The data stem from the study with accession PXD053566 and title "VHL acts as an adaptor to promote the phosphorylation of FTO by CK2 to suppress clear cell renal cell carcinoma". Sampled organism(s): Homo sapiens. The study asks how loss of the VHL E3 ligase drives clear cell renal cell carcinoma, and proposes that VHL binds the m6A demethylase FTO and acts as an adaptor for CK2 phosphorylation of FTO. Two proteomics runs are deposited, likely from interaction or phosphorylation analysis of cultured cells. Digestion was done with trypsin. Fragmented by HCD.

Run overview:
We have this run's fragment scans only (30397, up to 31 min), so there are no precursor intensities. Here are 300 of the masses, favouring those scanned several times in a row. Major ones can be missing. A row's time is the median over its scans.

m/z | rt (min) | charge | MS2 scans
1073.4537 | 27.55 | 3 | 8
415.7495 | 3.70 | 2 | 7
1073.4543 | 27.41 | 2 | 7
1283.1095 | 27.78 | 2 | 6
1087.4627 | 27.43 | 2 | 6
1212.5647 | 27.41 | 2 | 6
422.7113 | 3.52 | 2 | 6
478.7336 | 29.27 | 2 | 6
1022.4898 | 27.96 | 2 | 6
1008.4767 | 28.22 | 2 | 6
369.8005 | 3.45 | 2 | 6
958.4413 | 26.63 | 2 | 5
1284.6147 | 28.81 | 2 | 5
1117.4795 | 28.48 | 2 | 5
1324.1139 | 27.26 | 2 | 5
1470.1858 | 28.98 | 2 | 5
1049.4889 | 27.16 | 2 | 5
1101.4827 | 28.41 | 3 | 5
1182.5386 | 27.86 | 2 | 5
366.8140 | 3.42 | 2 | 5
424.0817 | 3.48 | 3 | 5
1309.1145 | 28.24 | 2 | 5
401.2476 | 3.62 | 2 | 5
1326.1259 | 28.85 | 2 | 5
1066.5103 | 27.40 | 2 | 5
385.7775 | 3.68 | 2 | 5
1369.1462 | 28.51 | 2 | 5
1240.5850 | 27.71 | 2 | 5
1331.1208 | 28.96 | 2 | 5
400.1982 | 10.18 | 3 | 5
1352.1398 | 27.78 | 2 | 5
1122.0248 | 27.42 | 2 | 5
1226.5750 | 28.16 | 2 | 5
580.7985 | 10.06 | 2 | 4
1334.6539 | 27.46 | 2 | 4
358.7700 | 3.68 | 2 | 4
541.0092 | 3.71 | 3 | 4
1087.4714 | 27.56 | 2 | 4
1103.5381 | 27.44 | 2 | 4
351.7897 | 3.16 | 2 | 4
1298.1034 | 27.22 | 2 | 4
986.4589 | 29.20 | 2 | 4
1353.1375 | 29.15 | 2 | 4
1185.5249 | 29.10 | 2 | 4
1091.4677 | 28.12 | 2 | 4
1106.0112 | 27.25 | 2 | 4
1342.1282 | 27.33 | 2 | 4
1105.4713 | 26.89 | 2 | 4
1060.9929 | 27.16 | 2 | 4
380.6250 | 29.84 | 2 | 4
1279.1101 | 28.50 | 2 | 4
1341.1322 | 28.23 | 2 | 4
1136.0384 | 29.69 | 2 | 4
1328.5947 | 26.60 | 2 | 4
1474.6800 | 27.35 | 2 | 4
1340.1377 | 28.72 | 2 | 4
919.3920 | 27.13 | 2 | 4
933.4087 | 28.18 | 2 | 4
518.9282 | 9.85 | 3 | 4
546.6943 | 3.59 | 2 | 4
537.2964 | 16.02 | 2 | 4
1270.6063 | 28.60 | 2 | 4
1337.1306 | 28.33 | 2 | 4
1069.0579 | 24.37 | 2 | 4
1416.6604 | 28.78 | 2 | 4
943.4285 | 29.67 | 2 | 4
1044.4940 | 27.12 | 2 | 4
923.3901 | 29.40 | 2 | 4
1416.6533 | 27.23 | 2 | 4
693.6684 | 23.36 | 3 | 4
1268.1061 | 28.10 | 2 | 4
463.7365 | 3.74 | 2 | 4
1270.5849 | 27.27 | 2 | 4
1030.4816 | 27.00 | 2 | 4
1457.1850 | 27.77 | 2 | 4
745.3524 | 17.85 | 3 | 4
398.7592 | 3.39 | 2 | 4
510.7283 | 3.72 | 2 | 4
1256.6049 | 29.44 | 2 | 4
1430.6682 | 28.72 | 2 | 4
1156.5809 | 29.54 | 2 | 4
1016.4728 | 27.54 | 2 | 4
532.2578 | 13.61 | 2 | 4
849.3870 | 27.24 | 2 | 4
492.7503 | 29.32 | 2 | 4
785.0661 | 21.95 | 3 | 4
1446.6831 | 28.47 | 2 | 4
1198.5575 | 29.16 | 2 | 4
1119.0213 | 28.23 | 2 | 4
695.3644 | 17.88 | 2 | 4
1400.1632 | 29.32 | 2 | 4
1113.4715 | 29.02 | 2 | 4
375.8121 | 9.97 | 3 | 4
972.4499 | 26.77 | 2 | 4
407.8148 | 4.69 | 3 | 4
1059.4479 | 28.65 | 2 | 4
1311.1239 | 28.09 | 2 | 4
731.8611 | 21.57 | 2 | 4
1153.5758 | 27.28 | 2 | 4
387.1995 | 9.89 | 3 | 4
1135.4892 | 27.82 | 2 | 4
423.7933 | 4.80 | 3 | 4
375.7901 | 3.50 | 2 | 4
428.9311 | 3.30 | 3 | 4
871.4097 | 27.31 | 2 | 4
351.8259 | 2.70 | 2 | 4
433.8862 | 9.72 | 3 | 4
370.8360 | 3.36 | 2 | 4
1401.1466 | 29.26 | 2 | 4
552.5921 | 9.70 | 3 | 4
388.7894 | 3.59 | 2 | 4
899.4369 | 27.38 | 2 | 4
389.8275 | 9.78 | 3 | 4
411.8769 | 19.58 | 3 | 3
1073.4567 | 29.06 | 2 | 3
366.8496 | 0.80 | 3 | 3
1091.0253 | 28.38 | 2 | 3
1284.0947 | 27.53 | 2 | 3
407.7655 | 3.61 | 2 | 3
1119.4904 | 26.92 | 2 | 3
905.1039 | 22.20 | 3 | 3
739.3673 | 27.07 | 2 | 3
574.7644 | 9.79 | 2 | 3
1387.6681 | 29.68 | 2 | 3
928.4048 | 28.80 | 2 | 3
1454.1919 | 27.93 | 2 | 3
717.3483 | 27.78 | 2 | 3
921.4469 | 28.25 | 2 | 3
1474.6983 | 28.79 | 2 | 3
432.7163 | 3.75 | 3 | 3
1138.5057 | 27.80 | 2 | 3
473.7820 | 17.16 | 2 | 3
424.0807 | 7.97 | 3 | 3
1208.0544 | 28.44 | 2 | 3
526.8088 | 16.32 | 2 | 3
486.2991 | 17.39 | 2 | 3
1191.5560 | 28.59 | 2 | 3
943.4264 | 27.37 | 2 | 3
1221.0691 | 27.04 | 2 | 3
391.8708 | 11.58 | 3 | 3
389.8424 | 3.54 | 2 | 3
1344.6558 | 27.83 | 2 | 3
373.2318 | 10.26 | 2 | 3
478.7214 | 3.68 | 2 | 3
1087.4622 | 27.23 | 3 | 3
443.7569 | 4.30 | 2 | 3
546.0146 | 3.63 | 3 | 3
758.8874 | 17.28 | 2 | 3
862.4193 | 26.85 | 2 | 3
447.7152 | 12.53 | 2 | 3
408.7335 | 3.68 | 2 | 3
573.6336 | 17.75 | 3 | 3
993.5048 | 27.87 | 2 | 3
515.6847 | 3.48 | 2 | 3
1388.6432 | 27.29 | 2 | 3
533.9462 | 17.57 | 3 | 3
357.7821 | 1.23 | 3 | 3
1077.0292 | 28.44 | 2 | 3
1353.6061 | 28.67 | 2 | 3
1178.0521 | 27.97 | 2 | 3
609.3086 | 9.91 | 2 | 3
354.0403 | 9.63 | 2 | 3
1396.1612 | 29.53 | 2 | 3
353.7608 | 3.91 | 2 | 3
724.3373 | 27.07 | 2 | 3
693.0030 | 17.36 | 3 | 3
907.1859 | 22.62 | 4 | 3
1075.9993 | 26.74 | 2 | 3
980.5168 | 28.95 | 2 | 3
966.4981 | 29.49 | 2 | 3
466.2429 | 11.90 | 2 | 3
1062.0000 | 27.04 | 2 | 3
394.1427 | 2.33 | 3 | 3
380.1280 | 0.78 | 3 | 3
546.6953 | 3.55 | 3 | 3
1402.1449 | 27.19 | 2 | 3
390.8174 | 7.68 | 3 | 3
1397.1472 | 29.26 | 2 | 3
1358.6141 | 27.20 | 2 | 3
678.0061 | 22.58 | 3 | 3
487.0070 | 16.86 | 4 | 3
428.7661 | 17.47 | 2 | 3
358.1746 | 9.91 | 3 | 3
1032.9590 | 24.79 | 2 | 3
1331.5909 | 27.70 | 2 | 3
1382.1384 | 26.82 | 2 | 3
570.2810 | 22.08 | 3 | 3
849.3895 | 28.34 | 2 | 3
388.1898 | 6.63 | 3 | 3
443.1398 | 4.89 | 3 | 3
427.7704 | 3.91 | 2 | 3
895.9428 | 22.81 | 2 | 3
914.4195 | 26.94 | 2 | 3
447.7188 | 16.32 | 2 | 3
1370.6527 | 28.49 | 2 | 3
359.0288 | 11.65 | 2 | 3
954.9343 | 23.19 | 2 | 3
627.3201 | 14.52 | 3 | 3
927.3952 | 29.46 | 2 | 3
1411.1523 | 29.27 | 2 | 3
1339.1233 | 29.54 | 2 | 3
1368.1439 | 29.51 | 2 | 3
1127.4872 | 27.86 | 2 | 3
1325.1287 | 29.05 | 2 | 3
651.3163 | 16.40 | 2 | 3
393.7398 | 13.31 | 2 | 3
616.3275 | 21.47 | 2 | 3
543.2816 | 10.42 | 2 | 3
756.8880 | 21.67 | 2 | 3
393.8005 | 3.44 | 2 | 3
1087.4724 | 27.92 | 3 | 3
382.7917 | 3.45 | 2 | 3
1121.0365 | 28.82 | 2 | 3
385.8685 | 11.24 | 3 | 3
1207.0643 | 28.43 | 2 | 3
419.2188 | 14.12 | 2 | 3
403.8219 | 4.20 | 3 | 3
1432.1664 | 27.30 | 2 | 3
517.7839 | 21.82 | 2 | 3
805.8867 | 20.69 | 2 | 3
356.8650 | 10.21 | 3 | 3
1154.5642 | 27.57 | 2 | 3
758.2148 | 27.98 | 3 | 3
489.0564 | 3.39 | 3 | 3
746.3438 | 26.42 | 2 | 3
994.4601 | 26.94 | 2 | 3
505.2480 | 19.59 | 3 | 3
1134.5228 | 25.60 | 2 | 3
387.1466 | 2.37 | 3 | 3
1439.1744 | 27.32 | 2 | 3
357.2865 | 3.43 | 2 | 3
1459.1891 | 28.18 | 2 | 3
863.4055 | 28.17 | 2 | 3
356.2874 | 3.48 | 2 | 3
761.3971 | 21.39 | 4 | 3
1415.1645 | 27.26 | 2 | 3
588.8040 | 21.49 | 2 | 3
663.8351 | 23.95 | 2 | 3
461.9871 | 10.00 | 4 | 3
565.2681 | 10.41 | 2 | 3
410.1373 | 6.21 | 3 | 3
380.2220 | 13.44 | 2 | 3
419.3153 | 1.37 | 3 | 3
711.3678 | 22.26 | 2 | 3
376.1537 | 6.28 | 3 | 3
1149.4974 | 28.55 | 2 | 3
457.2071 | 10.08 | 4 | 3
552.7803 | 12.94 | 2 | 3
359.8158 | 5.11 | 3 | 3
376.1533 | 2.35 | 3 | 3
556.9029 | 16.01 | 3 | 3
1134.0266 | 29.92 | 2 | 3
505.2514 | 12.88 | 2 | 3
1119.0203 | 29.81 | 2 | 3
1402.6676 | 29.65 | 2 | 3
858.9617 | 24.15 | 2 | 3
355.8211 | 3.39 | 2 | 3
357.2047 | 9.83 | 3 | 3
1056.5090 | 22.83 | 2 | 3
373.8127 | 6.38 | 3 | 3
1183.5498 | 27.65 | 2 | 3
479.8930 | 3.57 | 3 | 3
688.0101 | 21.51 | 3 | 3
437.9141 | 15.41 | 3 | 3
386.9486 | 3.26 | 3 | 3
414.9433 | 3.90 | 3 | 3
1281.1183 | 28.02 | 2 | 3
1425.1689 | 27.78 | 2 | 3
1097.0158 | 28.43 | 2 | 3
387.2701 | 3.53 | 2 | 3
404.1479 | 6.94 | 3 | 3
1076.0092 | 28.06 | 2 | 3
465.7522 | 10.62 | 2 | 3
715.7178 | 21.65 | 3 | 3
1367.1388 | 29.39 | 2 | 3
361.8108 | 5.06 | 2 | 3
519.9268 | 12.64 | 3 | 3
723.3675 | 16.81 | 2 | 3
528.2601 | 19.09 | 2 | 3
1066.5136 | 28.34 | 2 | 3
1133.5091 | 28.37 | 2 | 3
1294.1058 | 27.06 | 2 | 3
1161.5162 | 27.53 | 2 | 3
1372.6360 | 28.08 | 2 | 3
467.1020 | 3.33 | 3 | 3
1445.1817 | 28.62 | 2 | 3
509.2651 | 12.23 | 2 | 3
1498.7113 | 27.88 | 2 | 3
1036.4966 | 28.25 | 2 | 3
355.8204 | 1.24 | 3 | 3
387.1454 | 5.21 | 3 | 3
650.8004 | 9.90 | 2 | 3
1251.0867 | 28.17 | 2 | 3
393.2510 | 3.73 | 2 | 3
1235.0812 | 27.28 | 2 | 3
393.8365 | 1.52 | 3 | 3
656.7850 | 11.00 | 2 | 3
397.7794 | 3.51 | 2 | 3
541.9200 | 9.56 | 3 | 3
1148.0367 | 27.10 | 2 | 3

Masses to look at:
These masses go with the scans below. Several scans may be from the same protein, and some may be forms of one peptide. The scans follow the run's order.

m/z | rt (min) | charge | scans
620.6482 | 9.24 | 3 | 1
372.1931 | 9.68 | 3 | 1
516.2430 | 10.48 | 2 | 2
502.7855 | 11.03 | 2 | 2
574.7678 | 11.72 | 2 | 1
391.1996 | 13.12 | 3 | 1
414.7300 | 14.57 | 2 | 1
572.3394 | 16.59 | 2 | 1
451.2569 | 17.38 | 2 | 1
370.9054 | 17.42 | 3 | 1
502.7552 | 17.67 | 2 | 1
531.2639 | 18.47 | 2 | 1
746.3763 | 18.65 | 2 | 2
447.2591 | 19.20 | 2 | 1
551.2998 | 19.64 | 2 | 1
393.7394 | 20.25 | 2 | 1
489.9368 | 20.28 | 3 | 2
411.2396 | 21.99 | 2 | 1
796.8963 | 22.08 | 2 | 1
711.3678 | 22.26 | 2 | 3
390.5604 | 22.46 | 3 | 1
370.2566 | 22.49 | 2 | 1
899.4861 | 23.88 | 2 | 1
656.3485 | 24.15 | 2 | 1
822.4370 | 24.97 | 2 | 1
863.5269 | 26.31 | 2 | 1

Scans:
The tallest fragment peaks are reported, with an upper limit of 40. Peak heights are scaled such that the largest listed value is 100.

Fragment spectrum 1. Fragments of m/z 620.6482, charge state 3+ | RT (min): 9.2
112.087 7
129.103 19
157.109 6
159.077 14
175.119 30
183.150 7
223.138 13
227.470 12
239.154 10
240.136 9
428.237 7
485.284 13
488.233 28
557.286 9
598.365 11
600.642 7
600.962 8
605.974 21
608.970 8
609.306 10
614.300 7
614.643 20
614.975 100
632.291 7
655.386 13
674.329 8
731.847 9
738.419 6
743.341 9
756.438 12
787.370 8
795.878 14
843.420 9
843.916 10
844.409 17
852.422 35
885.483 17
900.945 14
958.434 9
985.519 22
Peptide call: RLQSIGTENTEE[Carbamidomethyl]NRR
ID confidence: toss-up
Other possibilities: RLQSIGTENTE[Carbamidomethyl]ENRR (long shot)
The fragments leave the site open.
Fragment ions (best match):
112.087 7 imm(R-NH3)
129.103 19 ?
157.109 6 y(1)-H2O
159.077 14 int(GT)
175.119 30 y(1)
183.150 7 ?
223.138 13 y(3)++
227.470 12 ?
239.154 10 ?
240.136 9 ?
428.237 7 y(3)-NH3
485.284 13 b(4)
488.233 28 y(7)++
557.286 9 ?
598.365 11 b(5)
600.642 7 ?
600.962 8 ?
605.974 21 ?
608.970 8 ?
609.306 10 ?
614.300 7 y(4)-NH3
614.643 20 p-H2O+++
614.975 100 p-NH3+++
632.291 7 ?
655.386 13 b(6)
674.329 8 ?
731.847 9 y(12)++
738.419 6 b(7)-H2O
743.341 9 y(5)-NH3
756.438 12 b(7)
787.370 8 y(13)-NH3++
795.878 14 y(13)++
843.420 9 b(14)++
843.916 10 y(14)-NH3++
844.409 17 ?
852.422 35 y(14)++
885.483 17 b(8)
900.945 14 ?
958.434 9 y(7)-NH3
985.519 22 ?

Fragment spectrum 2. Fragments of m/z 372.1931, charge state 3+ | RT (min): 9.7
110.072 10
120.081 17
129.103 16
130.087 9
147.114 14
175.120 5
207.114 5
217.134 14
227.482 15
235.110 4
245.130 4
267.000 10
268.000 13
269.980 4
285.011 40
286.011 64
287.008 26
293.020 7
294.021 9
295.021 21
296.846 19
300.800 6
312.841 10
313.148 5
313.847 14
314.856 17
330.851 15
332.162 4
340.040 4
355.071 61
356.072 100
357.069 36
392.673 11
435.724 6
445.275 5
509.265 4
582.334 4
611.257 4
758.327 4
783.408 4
Peptide call: PFSNSHNALK
ID confidence: near certain
Other possibilities: none
Fragment ions:
110.072 10 imm(H)
120.081 17 imm(F)
129.103 16 y(1)-H2O
130.087 9 y(1)-NH3
147.114 14 y(1)
175.120 5 ?
207.114 5 ?
217.134 14 a(2)
227.482 15 ?
235.110 4 ?
245.130 4 b(2)
267.000 10 ?
268.000 13 ?
269.980 4 ?
285.011 40 ?
286.011 64 ?
287.008 26 ?
293.020 7 ?
294.021 9 ?
295.021 21 ?
296.846 19 ?
300.800 6 ?
312.841 10 ?
313.148 5 ?
313.847 14 ?
314.856 17 ?
330.851 15 ?
332.162 4 b(3)
340.040 4 ?
355.071 61 ?
356.072 100 ?
357.069 36 ?
392.673 11 b(7)++
435.724 6 y(8)++
445.275 5 y(4)
509.265 4 y(9)++
582.334 4 y(5)
611.257 4 ?
758.327 4 ?
783.408 4 y(7)

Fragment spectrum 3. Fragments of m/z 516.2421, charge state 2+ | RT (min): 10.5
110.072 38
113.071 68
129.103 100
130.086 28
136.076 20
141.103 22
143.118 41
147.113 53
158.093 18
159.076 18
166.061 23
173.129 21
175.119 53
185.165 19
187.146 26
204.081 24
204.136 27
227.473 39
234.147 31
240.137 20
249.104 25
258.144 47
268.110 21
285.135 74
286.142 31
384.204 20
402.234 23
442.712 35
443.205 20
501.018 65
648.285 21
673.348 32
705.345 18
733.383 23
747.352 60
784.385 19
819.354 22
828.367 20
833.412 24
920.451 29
Peptide call: FHVEE[Carbamidomethyl]EGK
ID confidence: long shot
Other possibilities: FHVEEE[Carbamidomethyl]GK (long shot); FHVE[Carbamidomethyl]EEGK (long shot)
The fragments leave the site open.
Fragment ions (best match):
110.072 38 imm(H)
113.071 68 ?
129.103 100 y(1)-H2O
130.086 28 y(1)-NH3
136.076 20 ?
141.103 22 ?
143.118 41 ?
147.113 53 y(1)
158.093 18 ?
159.076 18 ?
166.061 23 ?
173.129 21 ?
175.119 53 ?
185.165 19 ?
187.146 26 ?
204.081 24 ?
204.136 27 y(2)
227.473 39 ?
234.147 31 ?
240.137 20 ?
249.104 25 ?
258.144 47 ?
268.110 21 ?
285.135 74 b(2)
286.142 31 ?
384.204 20 b(3)
402.234 23 ?
442.712 35 y(7)++
443.205 20 ?
501.018 65 ?
648.285 21 y(5)
673.348 32 ?
705.345 18 ?
733.383 23 ?
747.352 60 y(6)
784.385 19 ?
819.354 22 ?
828.367 20 b(6)
833.412 24 ?
920.451 29 ?

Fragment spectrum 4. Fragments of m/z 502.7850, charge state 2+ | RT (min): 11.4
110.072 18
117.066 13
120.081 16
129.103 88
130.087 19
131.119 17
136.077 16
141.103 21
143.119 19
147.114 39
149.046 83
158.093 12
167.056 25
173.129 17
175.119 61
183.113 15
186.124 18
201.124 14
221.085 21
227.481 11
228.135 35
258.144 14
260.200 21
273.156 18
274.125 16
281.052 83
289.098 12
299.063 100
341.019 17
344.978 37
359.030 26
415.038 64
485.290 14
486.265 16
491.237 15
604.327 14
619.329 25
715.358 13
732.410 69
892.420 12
Peptide call: [Carbamidomethyl]-SKIETEIK
ID confidence: toss-up
Other possibilities: SK[Carbamidomethyl]IETEIK (long shot)
The fragments leave the site open.
Fragment ions (best match):
110.072 18 ?
117.066 13 a(1)
120.081 16 ?
129.103 88 y(1)-H2O
130.087 19 y(1)-NH3
131.119 17 ?
136.077 16 ?
141.103 21 ?
143.119 19 ?
147.114 39 y(1)
149.046 83 ?
158.093 12 ?
167.056 25 ?
173.129 17 ?
175.119 61 ?
183.113 15 ?
186.124 18 ?
201.124 14 ?
221.085 21 ?
227.481 11 ?
228.135 35 ?
258.144 14 b(4)++
260.200 21 y(2)
273.156 18 b(2)
274.125 16 ?
281.052 83 ?
289.098 12 ?
299.063 100 ?
341.019 17 ?
344.978 37 ?
359.030 26 ?
415.038 64 ?
485.290 14 ?
486.265 16 ?
491.237 15 ?
604.327 14 ?
619.329 25 y(5)
715.358 13 ?
732.410 69 y(6)
892.420 12 ?

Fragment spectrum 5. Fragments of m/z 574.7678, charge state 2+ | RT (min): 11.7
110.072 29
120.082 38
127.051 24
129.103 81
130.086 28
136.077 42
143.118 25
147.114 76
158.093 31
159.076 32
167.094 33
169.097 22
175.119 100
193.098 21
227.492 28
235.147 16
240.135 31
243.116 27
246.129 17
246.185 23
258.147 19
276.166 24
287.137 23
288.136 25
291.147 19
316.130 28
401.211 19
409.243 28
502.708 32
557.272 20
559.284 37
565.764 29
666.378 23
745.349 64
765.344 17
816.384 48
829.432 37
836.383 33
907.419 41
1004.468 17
Peptide call: [Carbamidomethyl]-SPAAEC[Carbamidomethyl]LSEK
ID confidence: very likely
Other possibilities: none
Fragment ions:
110.072 29 ?
120.082 38 ?
127.051 24 ?
129.103 81 y(1)-H2O
130.086 28 y(1)-NH3
136.077 42 ?
143.118 25 ?
147.114 76 y(1)
158.093 31 ?
159.076 32 ?
167.094 33 ?
169.097 22 ?
175.119 100 ?
193.098 21 ?
227.492 28 ?
235.147 16 ?
240.135 31 ?
243.116 27 ?
246.129 17 ?
246.185 23 ?
258.147 19 y(2)-H2O
276.166 24 ?
287.137 23 ?
288.136 25 ?
291.147 19 ?
316.130 28 ?
401.211 19 ?
409.243 28 ?
502.708 32 ?
557.272 20 ?
559.284 37 ?
565.764 29 p-H2O++
666.378 23 ?
745.349 64 ?
765.344 17 y(6)
816.384 48 ?
829.432 37 ?
836.383 33 y(7)
907.419 41 y(8)
1004.468 17 y(9)

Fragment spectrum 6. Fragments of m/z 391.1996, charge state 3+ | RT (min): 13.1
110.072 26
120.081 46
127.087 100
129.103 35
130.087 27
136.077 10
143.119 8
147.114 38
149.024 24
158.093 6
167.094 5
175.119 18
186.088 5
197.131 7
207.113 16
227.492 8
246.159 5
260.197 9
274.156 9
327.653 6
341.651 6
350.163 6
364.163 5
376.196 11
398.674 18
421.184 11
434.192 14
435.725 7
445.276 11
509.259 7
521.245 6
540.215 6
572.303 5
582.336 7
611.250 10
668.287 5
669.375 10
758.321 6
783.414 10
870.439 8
Relative to scan 2, this peptide measures about 57.02 Da heavier. The peaks in common include scan 2's y(1), y(4), y(5), y(7), y(8)++ and y(9)++. Moved by the same mass, divided by the ion's charge: that scan's b(7)++ to 421.184.
Peptide call: [Carbamidomethyl]-PFSNSHNALK
ID confidence: very likely
Other possibilities: none
Fragment ions:
110.072 26 imm(H)
120.081 46 imm(F)
127.087 100 a(1)
129.103 35 y(1)-H2O
130.087 27 y(1)-NH3
136.077 10 ?
143.119 8 ?
147.114 38 y(1)
149.024 24 ?
158.093 6 int(NA-CO)
167.094 5 ?
175.119 18 ?
186.088 5 int(NA)
197.131 7 ?
207.113 16 ?
227.492 8 ?
246.159 5 ?
260.197 9 y(2)
274.156 9 a(2)
327.653 6 ?
341.651 6 ?
350.163 6 ?
364.163 5 b(6)++
376.196 11 ?
398.674 18 ?
421.184 11 b(7)++
434.192 14 ?
435.725 7 y(8)++
445.276 11 y(4)
509.259 7 y(9)++
521.245 6 ?
540.215 6 ?
572.303 5 ?
582.336 7 y(5)
611.250 10 ?
668.287 5 ?
669.375 10 ?
758.321 6 ?
783.414 10 y(7)
870.439 8 y(8)

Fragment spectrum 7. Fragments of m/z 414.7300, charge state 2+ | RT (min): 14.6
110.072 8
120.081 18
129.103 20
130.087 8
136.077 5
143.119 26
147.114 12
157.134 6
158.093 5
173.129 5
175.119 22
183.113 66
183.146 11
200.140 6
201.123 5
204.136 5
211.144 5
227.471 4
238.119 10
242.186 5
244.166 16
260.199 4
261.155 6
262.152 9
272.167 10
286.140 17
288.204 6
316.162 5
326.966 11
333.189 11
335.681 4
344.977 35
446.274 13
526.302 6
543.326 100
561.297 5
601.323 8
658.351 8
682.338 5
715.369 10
Peptide call: [Carbamidomethyl]-LDPITGR
ID confidence: toss-up
Other possibilities: LD[Carbamidomethyl]PITGR (long shot)
The fragments leave the site open.
Fragment ions (best match):
110.072 8 ?
120.081 18 ?
129.103 20 ?
130.087 8 ?
136.077 5 ?
143.119 26 a(1)
147.114 12 ?
157.134 6 ?
158.093 5 y(1)-NH3
173.129 5 ?
175.119 22 y(1)
183.113 66 ?
183.146 11 ?
200.140 6 ?
201.123 5 ?
204.136 5 ?
211.144 5 int(PI)
227.471 4 ?
238.119 10 ?
242.186 5 ?
244.166 16 ?
260.199 4 ?
261.155 6 ?
262.152 9 ?
272.167 10 y(5)++
286.140 17 b(2)
288.204 6 ?
316.162 5 y(3)-NH3
326.966 11 ?
333.189 11 y(3)
335.681 4 ?
344.977 35 ?
446.274 13 y(4)
526.302 6 y(5)-NH3
543.326 100 y(5)
561.297 5 ?
601.323 8 ?
658.351 8 y(6)
682.338 5 ?
715.369 10 ?

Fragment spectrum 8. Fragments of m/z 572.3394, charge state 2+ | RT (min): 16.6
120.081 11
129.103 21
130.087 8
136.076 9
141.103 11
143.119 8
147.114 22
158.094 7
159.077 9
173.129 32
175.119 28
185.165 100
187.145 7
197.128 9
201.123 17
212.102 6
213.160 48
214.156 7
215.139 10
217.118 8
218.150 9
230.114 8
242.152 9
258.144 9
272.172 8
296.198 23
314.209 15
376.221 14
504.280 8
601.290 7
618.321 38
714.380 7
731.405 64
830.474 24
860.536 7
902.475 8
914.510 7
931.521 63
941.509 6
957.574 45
Peptide call: VLTVINQTQK
ID confidence: near certain
Other possibilities: none
Fragment ions:
120.081 11 ?
129.103 21 y(1)-H2O
130.087 8 y(1)-NH3
136.076 9 ?
141.103 11 ?
143.119 8 ?
147.114 22 y(1)
158.094 7 ?
159.077 9 ?
173.129 32 int(TV-CO)
175.119 28 ?
185.165 100 a(2)
187.145 7 int(LT-CO)
197.128 9 int(LT-H2O)
201.123 17 int(TV)
212.102 6 int(QT-H2O)
213.160 48 b(2)
214.156 7 ?
215.139 10 int(LT)
217.118 8 ?
218.150 9 ?
230.114 8 int(QT)
242.152 9 ?
258.144 9 y(2)-NH3
272.172 8 ?
296.198 23 b(3)-H2O
314.209 15 b(3)
376.221 14 y(3)
504.280 8 y(4)
601.290 7 y(5)-NH3
618.321 38 y(5)
714.380 7 y(6)-NH3
731.405 64 y(6)
830.474 24 y(7)
860.536 7 ?
902.475 8 ?
914.510 7 ?
931.521 63 y(8)
941.509 6 ?
957.574 45 ?

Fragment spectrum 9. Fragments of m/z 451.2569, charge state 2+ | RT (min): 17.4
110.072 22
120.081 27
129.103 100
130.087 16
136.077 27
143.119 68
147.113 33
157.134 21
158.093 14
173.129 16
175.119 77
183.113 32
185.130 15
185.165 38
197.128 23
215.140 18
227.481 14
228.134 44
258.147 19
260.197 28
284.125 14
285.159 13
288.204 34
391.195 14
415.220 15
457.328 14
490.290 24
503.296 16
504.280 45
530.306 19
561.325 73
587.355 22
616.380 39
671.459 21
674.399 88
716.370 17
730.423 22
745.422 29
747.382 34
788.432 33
Peptide call: [Carbamidomethyl]-VELSQLR
ID confidence: very likely
Other possibilities: none
Fragment ions:
110.072 22 ?
120.081 27 ?
129.103 100 a(1)
130.087 16 ?
136.077 27 ?
143.119 68 ?
147.113 33 ?
157.134 21 ?
158.093 14 y(1)-NH3
173.129 16 ?
175.119 77 y(1)
183.113 32 ?
185.130 15 ?
185.165 38 ?
197.128 23 ?
215.140 18 ?
227.481 14 ?
228.134 44 ?
258.147 19 a(2)
260.197 28 ?
284.125 14 ?
285.159 13 ?
288.204 34 y(2)
391.195 14 ?
415.220 15 ?
457.328 14 ?
490.290 24 ?
503.296 16 y(4)
504.280 45 ?
530.306 19 ?
561.325 73 ?
587.355 22 ?
616.380 39 y(5)
671.459 21 ?
674.399 88 ?
716.370 17 ?
730.423 22 ?
745.422 29 y(6)
747.382 34 ?
788.432 33 ?

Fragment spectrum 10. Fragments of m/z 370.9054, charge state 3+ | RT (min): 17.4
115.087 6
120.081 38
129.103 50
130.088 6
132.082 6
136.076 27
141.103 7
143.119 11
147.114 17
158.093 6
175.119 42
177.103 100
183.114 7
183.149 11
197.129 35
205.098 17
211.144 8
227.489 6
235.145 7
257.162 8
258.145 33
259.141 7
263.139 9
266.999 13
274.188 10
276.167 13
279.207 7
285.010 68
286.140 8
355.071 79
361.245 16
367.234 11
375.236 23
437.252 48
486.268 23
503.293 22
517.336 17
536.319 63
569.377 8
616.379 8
Peptide call: [Carbamidomethyl]-VKPLLQVTR
ID confidence: toss-up
Other possibilities: VK[Carbamidomethyl]PLLQVTR (long shot)
The fragments leave the site open.
Fragment ions (best match):
115.087 6 ?
120.081 38 ?
129.103 50 a(1)
130.088 6 ?
132.082 6 ?
136.076 27 ?
141.103 7 ?
143.119 11 ?
147.114 17 ?
158.093 6 y(1)-NH3
175.119 42 y(1)
177.103 100 ?
183.114 7 b(3)-NH3++
183.149 11 ?
197.129 35 ?
205.098 17 ?
211.144 8 ?
227.489 6 ?
235.145 7 ?
257.162 8 ?
258.145 33 ?
259.141 7 y(2)-NH3
263.139 9 ?
266.999 13 ?
274.188 10 ?
276.167 13 y(2)
279.207 7 ?
285.010 68 ?
286.140 8 ?
355.071 79 ?
361.245 16 ?
367.234 11 ?
375.236 23 y(3)
437.252 48 ?
486.268 23 y(4)-NH3
503.293 22 y(4)
517.336 17 ?
536.319 63 ?
569.377 8 ?
616.379 8 y(5)

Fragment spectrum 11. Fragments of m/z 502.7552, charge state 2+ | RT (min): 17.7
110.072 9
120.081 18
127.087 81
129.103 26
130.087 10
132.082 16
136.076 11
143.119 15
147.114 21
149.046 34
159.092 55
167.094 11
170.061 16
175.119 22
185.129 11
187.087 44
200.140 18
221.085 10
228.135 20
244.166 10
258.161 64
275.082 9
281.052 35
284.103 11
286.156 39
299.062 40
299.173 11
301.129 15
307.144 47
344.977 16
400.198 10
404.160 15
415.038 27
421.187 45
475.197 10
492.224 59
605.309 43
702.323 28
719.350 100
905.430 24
Peptide call: VWNLANC[Carbamidomethyl]K
ID confidence: near certain
Other possibilities: none
Fragment ions:
110.072 9 ?
120.081 18 ?
127.087 81 ?
129.103 26 y(1)-H2O
130.087 10 y(1)-NH3
132.082 16 ?
136.076 11 ?
143.119 15 ?
147.114 21 y(1)
149.046 34 ?
159.092 55 imm(W)
167.094 11 ?
170.061 16 ?
175.119 22 ?
185.129 11 int(LA)
187.087 44 ?
200.140 18 int(NL-CO)
221.085 10 ?
228.135 20 int(NL)
244.166 10 ?
258.161 64 a(2)
275.082 9 int(NC[Carbamidomethyl])
281.052 35 ?
284.103 11 ?
286.156 39 b(2)
299.062 40 ?
299.173 11 int(NLA)
301.129 15 int(WN)
307.144 47 y(2)
344.977 16 ?
400.198 10 b(3)
404.160 15 y(3)-NH3
415.038 27 ?
421.187 45 y(3)
475.197 10 y(4)-NH3
492.224 59 y(4)
605.309 43 y(5)
702.323 28 y(6)-NH3
719.350 100 y(6)
905.430 24 y(7)

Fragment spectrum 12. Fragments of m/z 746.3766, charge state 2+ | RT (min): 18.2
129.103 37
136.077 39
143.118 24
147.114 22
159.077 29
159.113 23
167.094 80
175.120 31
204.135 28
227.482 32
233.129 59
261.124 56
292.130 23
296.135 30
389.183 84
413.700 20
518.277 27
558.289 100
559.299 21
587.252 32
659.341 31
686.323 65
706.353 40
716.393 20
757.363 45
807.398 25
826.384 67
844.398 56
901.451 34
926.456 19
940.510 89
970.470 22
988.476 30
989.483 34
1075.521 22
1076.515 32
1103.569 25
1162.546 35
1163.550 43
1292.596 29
Peptide call: PYQYPALTPE[Carbamidomethyl]QK
ID confidence: likely
Other possibilities: none
Fragment ions:
129.103 37 y(1)-H2O
136.077 39 imm(Y)
143.118 24 ?
147.114 22 y(1)
159.077 29 ?
159.113 23 ?
167.094 80 ?
175.120 31 ?
204.135 28 ?
227.482 32 ?
233.129 59 a(2)
261.124 56 b(2)
292.130 23 ?
296.135 30 ?
389.183 84 b(3)
413.700 20 ?
518.277 27 ?
558.289 100 y(4)
559.299 21 ?
587.252 32 ?
659.341 31 y(5)
686.323 65 ?
706.353 40 ?
716.393 20 ?
757.363 45 ?
807.398 25 ?
826.384 67 ?
844.398 56 ?
901.451 34 ?
926.456 19 ?
940.510 89 y(8)
970.470 22 ?
988.476 30 ?
989.483 34 ?
1075.521 22 ?
1076.515 32 ?
1103.569 25 y(9)
1162.546 35 ?
1163.550 43 ?
1292.596 29 ?

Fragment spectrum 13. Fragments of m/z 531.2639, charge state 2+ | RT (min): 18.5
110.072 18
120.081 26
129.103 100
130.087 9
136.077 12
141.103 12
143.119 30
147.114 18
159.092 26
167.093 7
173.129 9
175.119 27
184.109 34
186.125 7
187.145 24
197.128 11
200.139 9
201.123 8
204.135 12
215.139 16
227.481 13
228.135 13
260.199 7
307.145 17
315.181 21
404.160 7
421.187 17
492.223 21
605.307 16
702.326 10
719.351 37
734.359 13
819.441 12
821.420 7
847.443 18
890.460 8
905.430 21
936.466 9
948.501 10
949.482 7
Relative to scan 11, the neutral mass is about 57.02 Da heavier. Shared peaks include that scan's y(1), y(2), y(3), y(4), y(5), y(6) and y(7).
Peptide call: [Carbamidomethyl]-VWNLANC[Carbamidomethyl]K
ID confidence: very likely
Other possibilities: none
Fragment ions:
110.072 18 ?
120.081 26 ?
129.103 100 a(1)
130.087 9 y(1)-NH3
136.077 12 ?
141.103 12 ?
143.119 30 ?
147.114 18 y(1)
159.092 26 imm(W)
167.093 7 ?
173.129 9 ?
175.119 27 ?
184.109 34 ?
186.125 7 ?
187.145 24 ?
197.128 11 ?
200.139 9 int(NL-CO)
201.123 8 ?
204.135 12 ?
215.139 16 ?
227.481 13 ?
228.135 13 int(NL)
260.199 7 ?
307.145 17 y(2)
315.181 21 a(2)
404.160 7 y(3)-NH3
421.187 17 y(3)
492.223 21 y(4)
605.307 16 y(5)
702.326 10 y(6)-NH3
719.351 37 y(6)
734.359 13 ?
819.441 12 ?
821.420 7 ?
847.443 18 ?
890.460 8 ?
905.430 21 y(7)
936.466 9 ?
948.501 10 ?
949.482 7 ?

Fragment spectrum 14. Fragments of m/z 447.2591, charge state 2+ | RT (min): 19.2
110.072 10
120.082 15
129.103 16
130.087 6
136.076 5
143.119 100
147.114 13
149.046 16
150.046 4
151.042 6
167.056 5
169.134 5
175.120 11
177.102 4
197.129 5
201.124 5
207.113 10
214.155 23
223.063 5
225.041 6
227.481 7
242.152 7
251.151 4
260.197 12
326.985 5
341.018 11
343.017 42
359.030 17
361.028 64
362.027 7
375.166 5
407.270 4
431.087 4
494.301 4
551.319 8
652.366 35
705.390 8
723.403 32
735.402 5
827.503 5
Peptide call: [Carbamidomethyl]-IATGSFLK
ID confidence: very likely
Other possibilities: none
Fragment ions:
110.072 10 ?
120.082 15 imm(F)
129.103 16 y(1)-H2O
130.087 6 y(1)-NH3
136.076 5 ?
143.119 100 a(1)
147.114 13 y(1)
149.046 16 ?
150.046 4 ?
151.042 6 ?
167.056 5 ?
169.134 5 ?
175.120 11 ?
177.102 4 ?
197.129 5 ?
201.124 5 ?
207.113 10 ?
214.155 23 a(2)
223.063 5 ?
225.041 6 ?
227.481 7 ?
242.152 7 b(2)
251.151 4 ?
260.197 12 y(2)
326.985 5 ?
341.018 11 ?
343.017 42 ?
359.030 17 ?
361.028 64 ?
362.027 7 ?
375.166 5 ?
407.270 4 y(3)
431.087 4 ?
494.301 4 y(4)
551.319 8 y(5)
652.366 35 y(6)
705.390 8 y(7)-H2O
723.403 32 y(7)
735.402 5 ?
827.503 5 ?

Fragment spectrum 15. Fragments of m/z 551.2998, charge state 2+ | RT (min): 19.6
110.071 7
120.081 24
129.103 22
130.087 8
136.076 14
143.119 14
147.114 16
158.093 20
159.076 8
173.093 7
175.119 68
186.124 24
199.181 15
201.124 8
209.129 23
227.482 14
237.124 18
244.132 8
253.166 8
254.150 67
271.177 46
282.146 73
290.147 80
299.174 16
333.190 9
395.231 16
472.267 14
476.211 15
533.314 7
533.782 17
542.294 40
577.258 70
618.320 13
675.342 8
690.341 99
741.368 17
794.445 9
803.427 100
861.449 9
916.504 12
Peptide call: [Carbamidomethyl]-QLLLTADDR
ID confidence: toss-up
Other possibilities: none
Fragment ions:
110.071 7 ?
120.081 24 ?
129.103 22 ?
130.087 8 ?
136.076 14 ?
143.119 14 ?
147.114 16 ?
158.093 20 a(1)
159.076 8 ?
173.093 7 int(TA)
175.119 68 y(1)
186.124 24 ?
199.181 15 ?
201.124 8 ?
209.129 23 ?
227.482 14 ?
237.124 18 ?
244.132 8 ?
253.166 8 ?
254.150 67 ?
271.177 46 a(2)
282.146 73 b(2)-NH3
290.147 80 y(2)
299.174 16 b(2)
333.190 9 ?
395.231 16 b(3)-NH3
472.267 14 ?
476.211 15 y(4)
533.314 7 ?
533.782 17 ?
542.294 40 p-H2O++
577.258 70 y(5)
618.320 13 ?
675.342 8 ?
690.341 99 y(6)
741.368 17 ?
794.445 9 b(7)-H2O
803.427 100 y(7)
861.449 9 ?
916.504 12 y(8)

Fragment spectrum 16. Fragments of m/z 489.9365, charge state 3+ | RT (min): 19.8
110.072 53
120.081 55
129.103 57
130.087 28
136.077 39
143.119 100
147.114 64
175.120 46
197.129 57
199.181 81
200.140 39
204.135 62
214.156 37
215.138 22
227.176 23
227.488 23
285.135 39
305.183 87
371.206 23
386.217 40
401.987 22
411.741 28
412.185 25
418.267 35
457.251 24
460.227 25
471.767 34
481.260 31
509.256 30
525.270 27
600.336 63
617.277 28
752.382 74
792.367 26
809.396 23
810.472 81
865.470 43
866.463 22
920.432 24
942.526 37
Peptide call: QLFHPE[Carbamidomethyl]QLITGK
ID confidence: likely
Other possibilities: QIFHPE[Carbamidomethyl]QLITGK (long shot)
The sequence fits with Ile and with Leu.
Fragment ions (best match):
110.072 53 imm(H)
120.081 55 imm(F)
129.103 57 y(1)-H2O
130.087 28 y(1)-NH3
136.077 39 ?
143.119 100 ?
147.114 64 y(1)
175.120 46 ?
197.129 57 ?
199.181 81 ?
200.140 39 ?
204.135 62 y(2)
214.156 37 a(2)
215.138 22 ?
227.176 23 ?
227.488 23 ?
285.135 39 ?
305.183 87 y(3)
371.206 23 b(3)-H2O
386.217 40 ?
401.987 22 ?
411.741 28 ?
412.185 25 int(PE[Carbamidomethyl]Q)
418.267 35 y(4)
457.251 24 ?
460.227 25 b(7)-H2O++
471.767 34 y(8)++
481.260 31 ?
509.256 30 b(4)-NH3
525.270 27 int(PE[Carbamidomethyl]QL)
600.336 63 ?
617.277 28 ?
752.382 74 ?
792.367 26 b(6)-NH3
809.396 23 b(6)
810.472 81 ?
865.470 43 ?
866.463 22 ?
920.432 24 b(7)-NH3
942.526 37 y(8)

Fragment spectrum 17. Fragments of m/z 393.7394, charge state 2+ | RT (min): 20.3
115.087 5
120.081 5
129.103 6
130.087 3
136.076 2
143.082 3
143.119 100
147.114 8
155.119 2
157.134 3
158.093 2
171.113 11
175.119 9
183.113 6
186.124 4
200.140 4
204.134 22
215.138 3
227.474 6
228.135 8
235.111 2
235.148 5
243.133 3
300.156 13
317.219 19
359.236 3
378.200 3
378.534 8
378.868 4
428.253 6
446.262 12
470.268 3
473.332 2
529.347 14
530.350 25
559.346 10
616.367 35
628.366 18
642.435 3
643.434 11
Peptide call: [Carbamidomethyl]-LGLELGK
ID confidence: very likely
Other possibilities: none
Fragment ions:
115.087 5 ?
120.081 5 ?
129.103 6 y(1)-H2O
130.087 3 y(1)-NH3
136.076 2 ?
143.082 3 ?
143.119 100 a(1)
147.114 8 y(1)
155.119 2 ?
157.134 3 ?
158.093 2 ?
171.113 11 b(1)
175.119 9 ?
183.113 6 ?
186.124 4 y(2)-H2O
200.140 4 a(2)
204.134 22 y(2)
215.138 3 int(LE-CO)
227.474 6 ?
228.135 8 b(2)
235.111 2 ?
235.148 5 ?
243.133 3 int(LE)
300.156 13 int(GLE)
317.219 19 y(3)
359.236 3 ?
378.200 3 ?
378.534 8 ?
378.868 4 ?
428.253 6 y(4)-H2O
446.262 12 y(4)
470.268 3 ?
473.332 2 ?
529.347 14 ?
530.350 25 ?
559.346 10 y(5)
616.367 35 y(6)
628.366 18 ?
642.435 3 ?
643.434 11 ?

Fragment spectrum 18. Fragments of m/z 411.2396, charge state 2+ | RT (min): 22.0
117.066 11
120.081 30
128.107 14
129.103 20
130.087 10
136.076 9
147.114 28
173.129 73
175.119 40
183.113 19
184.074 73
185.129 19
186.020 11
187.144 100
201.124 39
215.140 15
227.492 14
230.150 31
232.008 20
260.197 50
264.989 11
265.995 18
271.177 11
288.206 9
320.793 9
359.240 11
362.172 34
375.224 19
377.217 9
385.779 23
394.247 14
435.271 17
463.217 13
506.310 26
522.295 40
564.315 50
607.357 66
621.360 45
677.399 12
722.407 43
Peptide call: VTVFDLK
ID confidence: near certain
Other possibilities: none
Fragment ions:
117.066 11 ?
120.081 30 imm(F)
128.107 14 ?
129.103 20 y(1)-H2O
130.087 10 y(1)-NH3
136.076 9 ?
147.114 28 y(1)
173.129 73 a(2)
175.119 40 ?
183.113 19 b(2)-H2O
184.074 73 ?
185.129 19 ?
186.020 11 ?
187.144 100 ?
201.124 39 b(2)
215.140 15 ?
227.492 14 ?
230.150 31 ?
232.008 20 ?
260.197 50 y(2)
264.989 11 ?
265.995 18 ?
271.177 11 ?
288.206 9 ?
320.793 9 ?
359.240 11 ?
362.172 34 int(VFD)
375.224 19 y(3)
377.217 9 ?
385.779 23 ?
394.247 14 ?
435.271 17 ?
463.217 13 int(TVFD)
506.310 26 ?
522.295 40 y(4)
564.315 50 ?
607.357 66 ?
621.360 45 y(5)
677.399 12 ?
722.407 43 y(6)

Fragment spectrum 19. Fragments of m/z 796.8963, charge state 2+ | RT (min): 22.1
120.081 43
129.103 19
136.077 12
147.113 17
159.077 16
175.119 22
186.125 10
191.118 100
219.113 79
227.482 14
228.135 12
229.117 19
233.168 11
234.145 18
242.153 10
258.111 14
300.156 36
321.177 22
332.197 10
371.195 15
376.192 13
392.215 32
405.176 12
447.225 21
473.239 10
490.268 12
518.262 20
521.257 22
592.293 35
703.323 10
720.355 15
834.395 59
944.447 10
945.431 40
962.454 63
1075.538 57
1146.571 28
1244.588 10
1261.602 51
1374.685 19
Peptide call: AFLDALQNQAEASSK
ID confidence: near certain
Other possibilities: none
Fragment ions:
120.081 43 imm(F)
129.103 19 y(1)-H2O
136.077 12 ?
147.113 17 y(1)
159.077 16 int(AS)
175.119 22 ?
186.125 10 ?
191.118 100 a(2)
219.113 79 b(2)
227.482 14 ?
228.135 12 ?
229.117 19 int(LD)
233.168 11 ?
234.145 18 y(2)
242.153 10 ?
258.111 14 ?
300.156 36 int(LDA)
321.177 22 y(3)
332.197 10 b(3)
371.195 15 ?
376.192 13 ?
392.215 32 y(4)
405.176 12 ?
447.225 21 b(4)
473.239 10 ?
490.268 12 a(5)
518.262 20 b(5)
521.257 22 y(5)
592.293 35 y(6)
703.323 10 y(7)-NH3
720.355 15 y(7)
834.395 59 y(8)
944.447 10 y(9)-H2O
945.431 40 y(9)-NH3
962.454 63 y(9)
1075.538 57 y(10)
1146.571 28 y(11)
1244.588 10 ?
1261.602 51 y(12)
1374.685 19 y(13)

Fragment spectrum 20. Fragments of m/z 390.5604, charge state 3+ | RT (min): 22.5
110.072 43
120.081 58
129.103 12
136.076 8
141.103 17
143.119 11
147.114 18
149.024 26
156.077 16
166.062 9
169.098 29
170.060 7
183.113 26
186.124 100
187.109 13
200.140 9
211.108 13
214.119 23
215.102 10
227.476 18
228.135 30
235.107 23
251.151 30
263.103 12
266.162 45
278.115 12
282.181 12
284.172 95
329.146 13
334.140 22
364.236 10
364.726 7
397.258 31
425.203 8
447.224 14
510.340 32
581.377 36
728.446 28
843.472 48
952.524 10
Peptide call: LNVDFALIHK
ID confidence: near certain
Other possibilities: none
Fragment ions:
110.072 43 imm(H)
120.081 58 imm(F)
129.103 12 y(1)-H2O
136.076 8 ?
141.103 17 ?
143.119 11 ?
147.114 18 y(1)
149.024 26 ?
156.077 16 ?
166.062 9 ?
169.098 29 ?
170.060 7 ?
183.113 26 ?
186.124 100 int(NV-CO)
187.109 13 int(VD-CO)
200.140 9 a(2)
211.108 13 b(2)-NH3
214.119 23 int(NV)
215.102 10 int(VD)
227.476 18 ?
228.135 30 b(2)
235.107 23 int(DF-CO)
251.151 30 int(IH)
263.103 12 int(DF)
266.162 45 y(2)-H2O
278.115 12 ?
282.181 12 ?
284.172 95 y(2)
329.146 13 int(NVD)
334.140 22 int(DFA)
364.236 10 int(LIH)
364.726 7 y(6)++
397.258 31 y(3)
425.203 8 b(4)-NH3
447.224 14 int(DFAL)
510.340 32 y(4)
581.377 36 y(5)
728.446 28 y(6)
843.472 48 y(7)
952.524 10 ?

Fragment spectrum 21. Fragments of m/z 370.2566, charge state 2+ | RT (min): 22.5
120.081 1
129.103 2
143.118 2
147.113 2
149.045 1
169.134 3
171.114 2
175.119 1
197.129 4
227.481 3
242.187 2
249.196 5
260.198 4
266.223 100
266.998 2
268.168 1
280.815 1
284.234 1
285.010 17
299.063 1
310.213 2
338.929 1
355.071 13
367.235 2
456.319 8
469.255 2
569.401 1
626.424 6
Peptide call: LGLPVIK
ID confidence: very likely
Other possibilities: none
Fragment ions:
120.081 1 ?
129.103 2 y(1)-H2O
143.118 2 a(2)
147.113 2 y(1)
149.045 1 ?
169.134 3 ?
171.114 2 b(2)
175.119 1 ?
197.129 4 ?
227.481 3 ?
242.187 2 y(2)-H2O
249.196 5 ?
260.198 4 y(2)
266.223 100 ?
266.998 2 ?
268.168 1 ?
280.815 1 ?
284.234 1 ?
285.010 17 ?
299.063 1 ?
310.213 2 ?
338.929 1 ?
355.071 13 ?
367.235 2 ?
456.319 8 y(4)
469.255 2 ?
569.401 1 y(5)
626.424 6 y(6)

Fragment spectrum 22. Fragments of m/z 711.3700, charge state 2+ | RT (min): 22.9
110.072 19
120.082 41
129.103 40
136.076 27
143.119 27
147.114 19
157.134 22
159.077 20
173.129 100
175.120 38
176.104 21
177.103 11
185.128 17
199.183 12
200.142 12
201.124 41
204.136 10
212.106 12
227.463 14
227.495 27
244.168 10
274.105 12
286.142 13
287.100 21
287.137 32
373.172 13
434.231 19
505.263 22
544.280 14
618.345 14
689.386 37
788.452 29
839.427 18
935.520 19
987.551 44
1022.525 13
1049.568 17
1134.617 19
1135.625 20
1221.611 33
Peptide call: TVD[Carbamidomethyl]NFVALATGEK
ID confidence: very likely
Other possibilities: none
Fragment ions:
110.072 19 ?
120.082 41 imm(F)
129.103 40 y(1)-H2O
136.076 27 ?
143.119 27 ?
147.114 19 y(1)
157.134 22 int(AL-CO)
159.077 20 int(TG)
173.129 100 a(2)
175.120 38 ?
176.104 21 ?
177.103 11 ?
185.128 17 int(AL)
199.183 12 ?
200.142 12 ?
201.124 41 b(2)
204.136 10 ?
212.106 12 ?
227.463 14 ?
227.495 27 ?
244.168 10 ?
274.105 12 ?
286.142 13 ?
287.100 21 int(D[Carbamidomethyl]N)
287.137 32 ?
373.172 13 b(3)
434.231 19 y(4)
505.263 22 y(5)
544.280 14 ?
618.345 14 y(6)
689.386 37 y(7)
788.452 29 y(8)
839.427 18 ?
935.520 19 y(9)
987.551 44 ?
1022.525 13 ?
1049.568 17 y(10)
1134.617 19 ?
1135.625 20 ?
1221.611 33 y(11)

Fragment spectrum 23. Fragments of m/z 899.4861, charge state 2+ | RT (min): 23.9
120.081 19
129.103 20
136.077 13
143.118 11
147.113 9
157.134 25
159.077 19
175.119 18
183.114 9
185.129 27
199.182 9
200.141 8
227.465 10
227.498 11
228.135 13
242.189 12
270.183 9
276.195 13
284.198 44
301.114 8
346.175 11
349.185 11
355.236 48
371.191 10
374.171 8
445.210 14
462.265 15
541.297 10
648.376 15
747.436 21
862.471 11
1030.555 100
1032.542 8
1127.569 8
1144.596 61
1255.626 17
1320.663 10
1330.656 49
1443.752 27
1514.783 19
Peptide call: AIVAIE[Carbamidomethyl]NPADVSVISSR
ID confidence: very likely
Other possibilities: none
Fragment ions:
120.081 19 ?
129.103 20 ?
136.077 13 ?
143.118 11 ?
147.113 9 ?
157.134 25 a(2)
159.077 19 ?
175.119 18 y(1)
183.114 9 ?
185.129 27 b(2)
199.182 9 ?
200.141 8 ?
227.465 10 ?
227.498 11 ?
228.135 13 ?
242.189 12 ?
270.183 9 ?
276.195 13 ?
284.198 44 b(3)
301.114 8 int(E[Carbamidomethyl]N)
346.175 11 ?
349.185 11 y(3)
355.236 48 b(4)
371.191 10 int(AIE[Carbamidomethyl])
374.171 8 ?
445.210 14 ?
462.265 15 y(4)
541.297 10 ?
648.376 15 y(6)
747.436 21 y(7)
862.471 11 y(8)
1030.555 100 y(10)
1032.542 8 ?
1127.569 8 y(11)-NH3
1144.596 61 y(11)
1255.626 17 ?
1320.663 10 ?
1330.656 49 y(12)
1443.752 27 y(13)
1514.783 19 y(14)

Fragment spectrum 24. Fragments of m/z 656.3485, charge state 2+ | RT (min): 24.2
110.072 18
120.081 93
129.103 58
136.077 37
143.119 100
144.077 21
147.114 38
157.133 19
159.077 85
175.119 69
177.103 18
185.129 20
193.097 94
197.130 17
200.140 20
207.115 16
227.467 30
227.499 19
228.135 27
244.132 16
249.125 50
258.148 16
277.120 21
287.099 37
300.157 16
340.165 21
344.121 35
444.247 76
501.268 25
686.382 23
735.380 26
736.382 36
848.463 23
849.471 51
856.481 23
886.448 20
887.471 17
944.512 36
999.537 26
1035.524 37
Peptide call: unidentified

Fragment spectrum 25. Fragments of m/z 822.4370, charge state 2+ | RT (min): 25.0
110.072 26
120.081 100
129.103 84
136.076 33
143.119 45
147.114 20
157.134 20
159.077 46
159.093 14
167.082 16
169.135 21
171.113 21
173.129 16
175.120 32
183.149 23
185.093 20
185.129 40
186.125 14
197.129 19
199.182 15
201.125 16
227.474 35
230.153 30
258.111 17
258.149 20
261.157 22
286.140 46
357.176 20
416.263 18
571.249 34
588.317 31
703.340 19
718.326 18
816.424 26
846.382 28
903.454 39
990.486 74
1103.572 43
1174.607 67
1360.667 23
Peptide call: LAVE[Carbamidomethyl]ALSSLDGDLAGR
ID confidence: very likely
Other possibilities: none
Fragment ions:
110.072 26 ?
120.081 100 ?
129.103 84 ?
136.076 33 ?
143.119 45 ?
147.114 20 ?
157.134 20 a(2)
159.077 46 ?
159.093 14 ?
167.082 16 ?
169.135 21 ?
171.113 21 ?
173.129 16 ?
175.120 32 y(1)
183.149 23 ?
185.093 20 ?
185.129 40 b(2)
186.125 14 ?
197.129 19 ?
199.182 15 ?
201.125 16 ?
227.474 35 ?
230.153 30 ?
258.111 17 ?
258.149 20 ?
261.157 22 ?
286.140 46 int(LDG)
357.176 20 int(AVE[Carbamidomethyl])
416.263 18 y(4)
571.249 34 ?
588.317 31 y(6)
703.340 19 y(7)
718.326 18 ?
816.424 26 y(8)
846.382 28 ?
903.454 39 y(9)
990.486 74 y(10)
1103.572 43 y(11)
1174.607 67 y(12)
1360.667 23 y(13)

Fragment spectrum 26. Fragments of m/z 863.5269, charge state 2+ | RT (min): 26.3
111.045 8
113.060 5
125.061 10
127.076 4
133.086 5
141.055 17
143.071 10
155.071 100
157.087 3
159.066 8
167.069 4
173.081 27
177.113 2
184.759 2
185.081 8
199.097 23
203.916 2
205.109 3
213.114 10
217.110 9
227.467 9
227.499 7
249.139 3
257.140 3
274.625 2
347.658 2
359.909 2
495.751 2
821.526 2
Peptide call: no peptide assigned

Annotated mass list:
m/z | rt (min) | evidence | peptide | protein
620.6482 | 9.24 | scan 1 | RLQSIGTENTEE[Carbamidomethyl]NRR (uncertain) | ALDOA, if the peptide is right
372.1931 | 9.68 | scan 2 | PFSNSHNALK | CKB
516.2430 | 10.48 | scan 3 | FHVEE[Carbamidomethyl]EGK (only a guess) | PGK1 (or a close relative), if the peptide is right
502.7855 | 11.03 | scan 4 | [Carbamidomethyl]-SKIETEIK (uncertain) | CACYBP, if the peptide is right
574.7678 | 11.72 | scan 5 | [Carbamidomethyl]-SPAAEC[Carbamidomethyl]LSEK | TRAP1
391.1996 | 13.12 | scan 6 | [Carbamidomethyl]-PFSNSHNALK | CKB
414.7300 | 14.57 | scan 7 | [Carbamidomethyl]-LDPITGR (only a guess) | HNRNPD, if the peptide is right
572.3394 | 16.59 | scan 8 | VLTVINQTQK | RPL35
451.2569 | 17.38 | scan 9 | [Carbamidomethyl]-VELSQLR | RPL35 (or a close relative)
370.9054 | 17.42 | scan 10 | [Carbamidomethyl]-VKPLLQVTR (only a guess) | MYH10 (or a close relative), if the peptide is right
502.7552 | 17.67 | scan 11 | VWNLANC[Carbamidomethyl]K | RACK1
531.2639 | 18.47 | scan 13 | [Carbamidomethyl]-VWNLANC[Carbamidomethyl]K | RACK1
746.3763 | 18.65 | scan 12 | PYQYPALTPE[Carbamidomethyl]QK (uncertain) | ALDOA, if the peptide is right
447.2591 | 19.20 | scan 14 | [Carbamidomethyl]-IATGSFLK | PAICS
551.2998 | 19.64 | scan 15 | [Carbamidomethyl]-QLLLTADDR (uncertain) | ALDOA, if the peptide is right
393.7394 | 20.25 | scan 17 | [Carbamidomethyl]-LGLELGK | PRPS1 (or a close relative)
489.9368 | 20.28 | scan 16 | QLFHPE[Carbamidomethyl]QLITGK (uncertain) | TUBA1B (or a close relative), if the peptide is right
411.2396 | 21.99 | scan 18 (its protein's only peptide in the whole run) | VTVFDLK | PWP2 (rests on one peptide)
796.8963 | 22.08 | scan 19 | AFLDALQNQAEASSK | TRAP1
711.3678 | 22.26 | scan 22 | TVD[Carbamidomethyl]NFVALATGEK | PPIB
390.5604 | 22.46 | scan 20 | LNVDFALIHK | PRPS1 (or a close relative)
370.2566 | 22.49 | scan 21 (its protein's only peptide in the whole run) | LGLPVIK | PRMT9 (rests on one peptide)
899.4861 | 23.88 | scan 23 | AIVAIE[Carbamidomethyl]NPADVSVISSR | RPSA2 (or a close relative)
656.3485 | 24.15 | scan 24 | no label | -
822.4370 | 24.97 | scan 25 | LAVE[Carbamidomethyl]ALSSLDGDLAGR | CKB
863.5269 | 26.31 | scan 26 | no label | -

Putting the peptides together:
- Scans 2, 6 and 25: 2 peptides of Creatine kinase B-type (CKB, P12277). These scans cover residues 2-11 and 157-172 of its 381 residues.
- Scans 5 and 19: 2 peptides of Heat shock protein 75 kDa, mitochondrial (TRAP1, Q12931). These scans cover residues 182-196 and 568-577 of its 704 residues.
- Scans 8 and 9: 2 peptides of Large ribosomal subunit protein uL29 (RPL35, P42766). These scans cover residues 26-32 and 57-66 of its 123 residues. 1 of the peptides could also come from a close relative.
- Scans 17 and 20: 2 peptides of Ribose-phosphate pyrophosphokinase 1 (PRPS1, P60891). These scans cover residues 23-29 and 185-194 of its 318 residues. Each could also come from a close relative.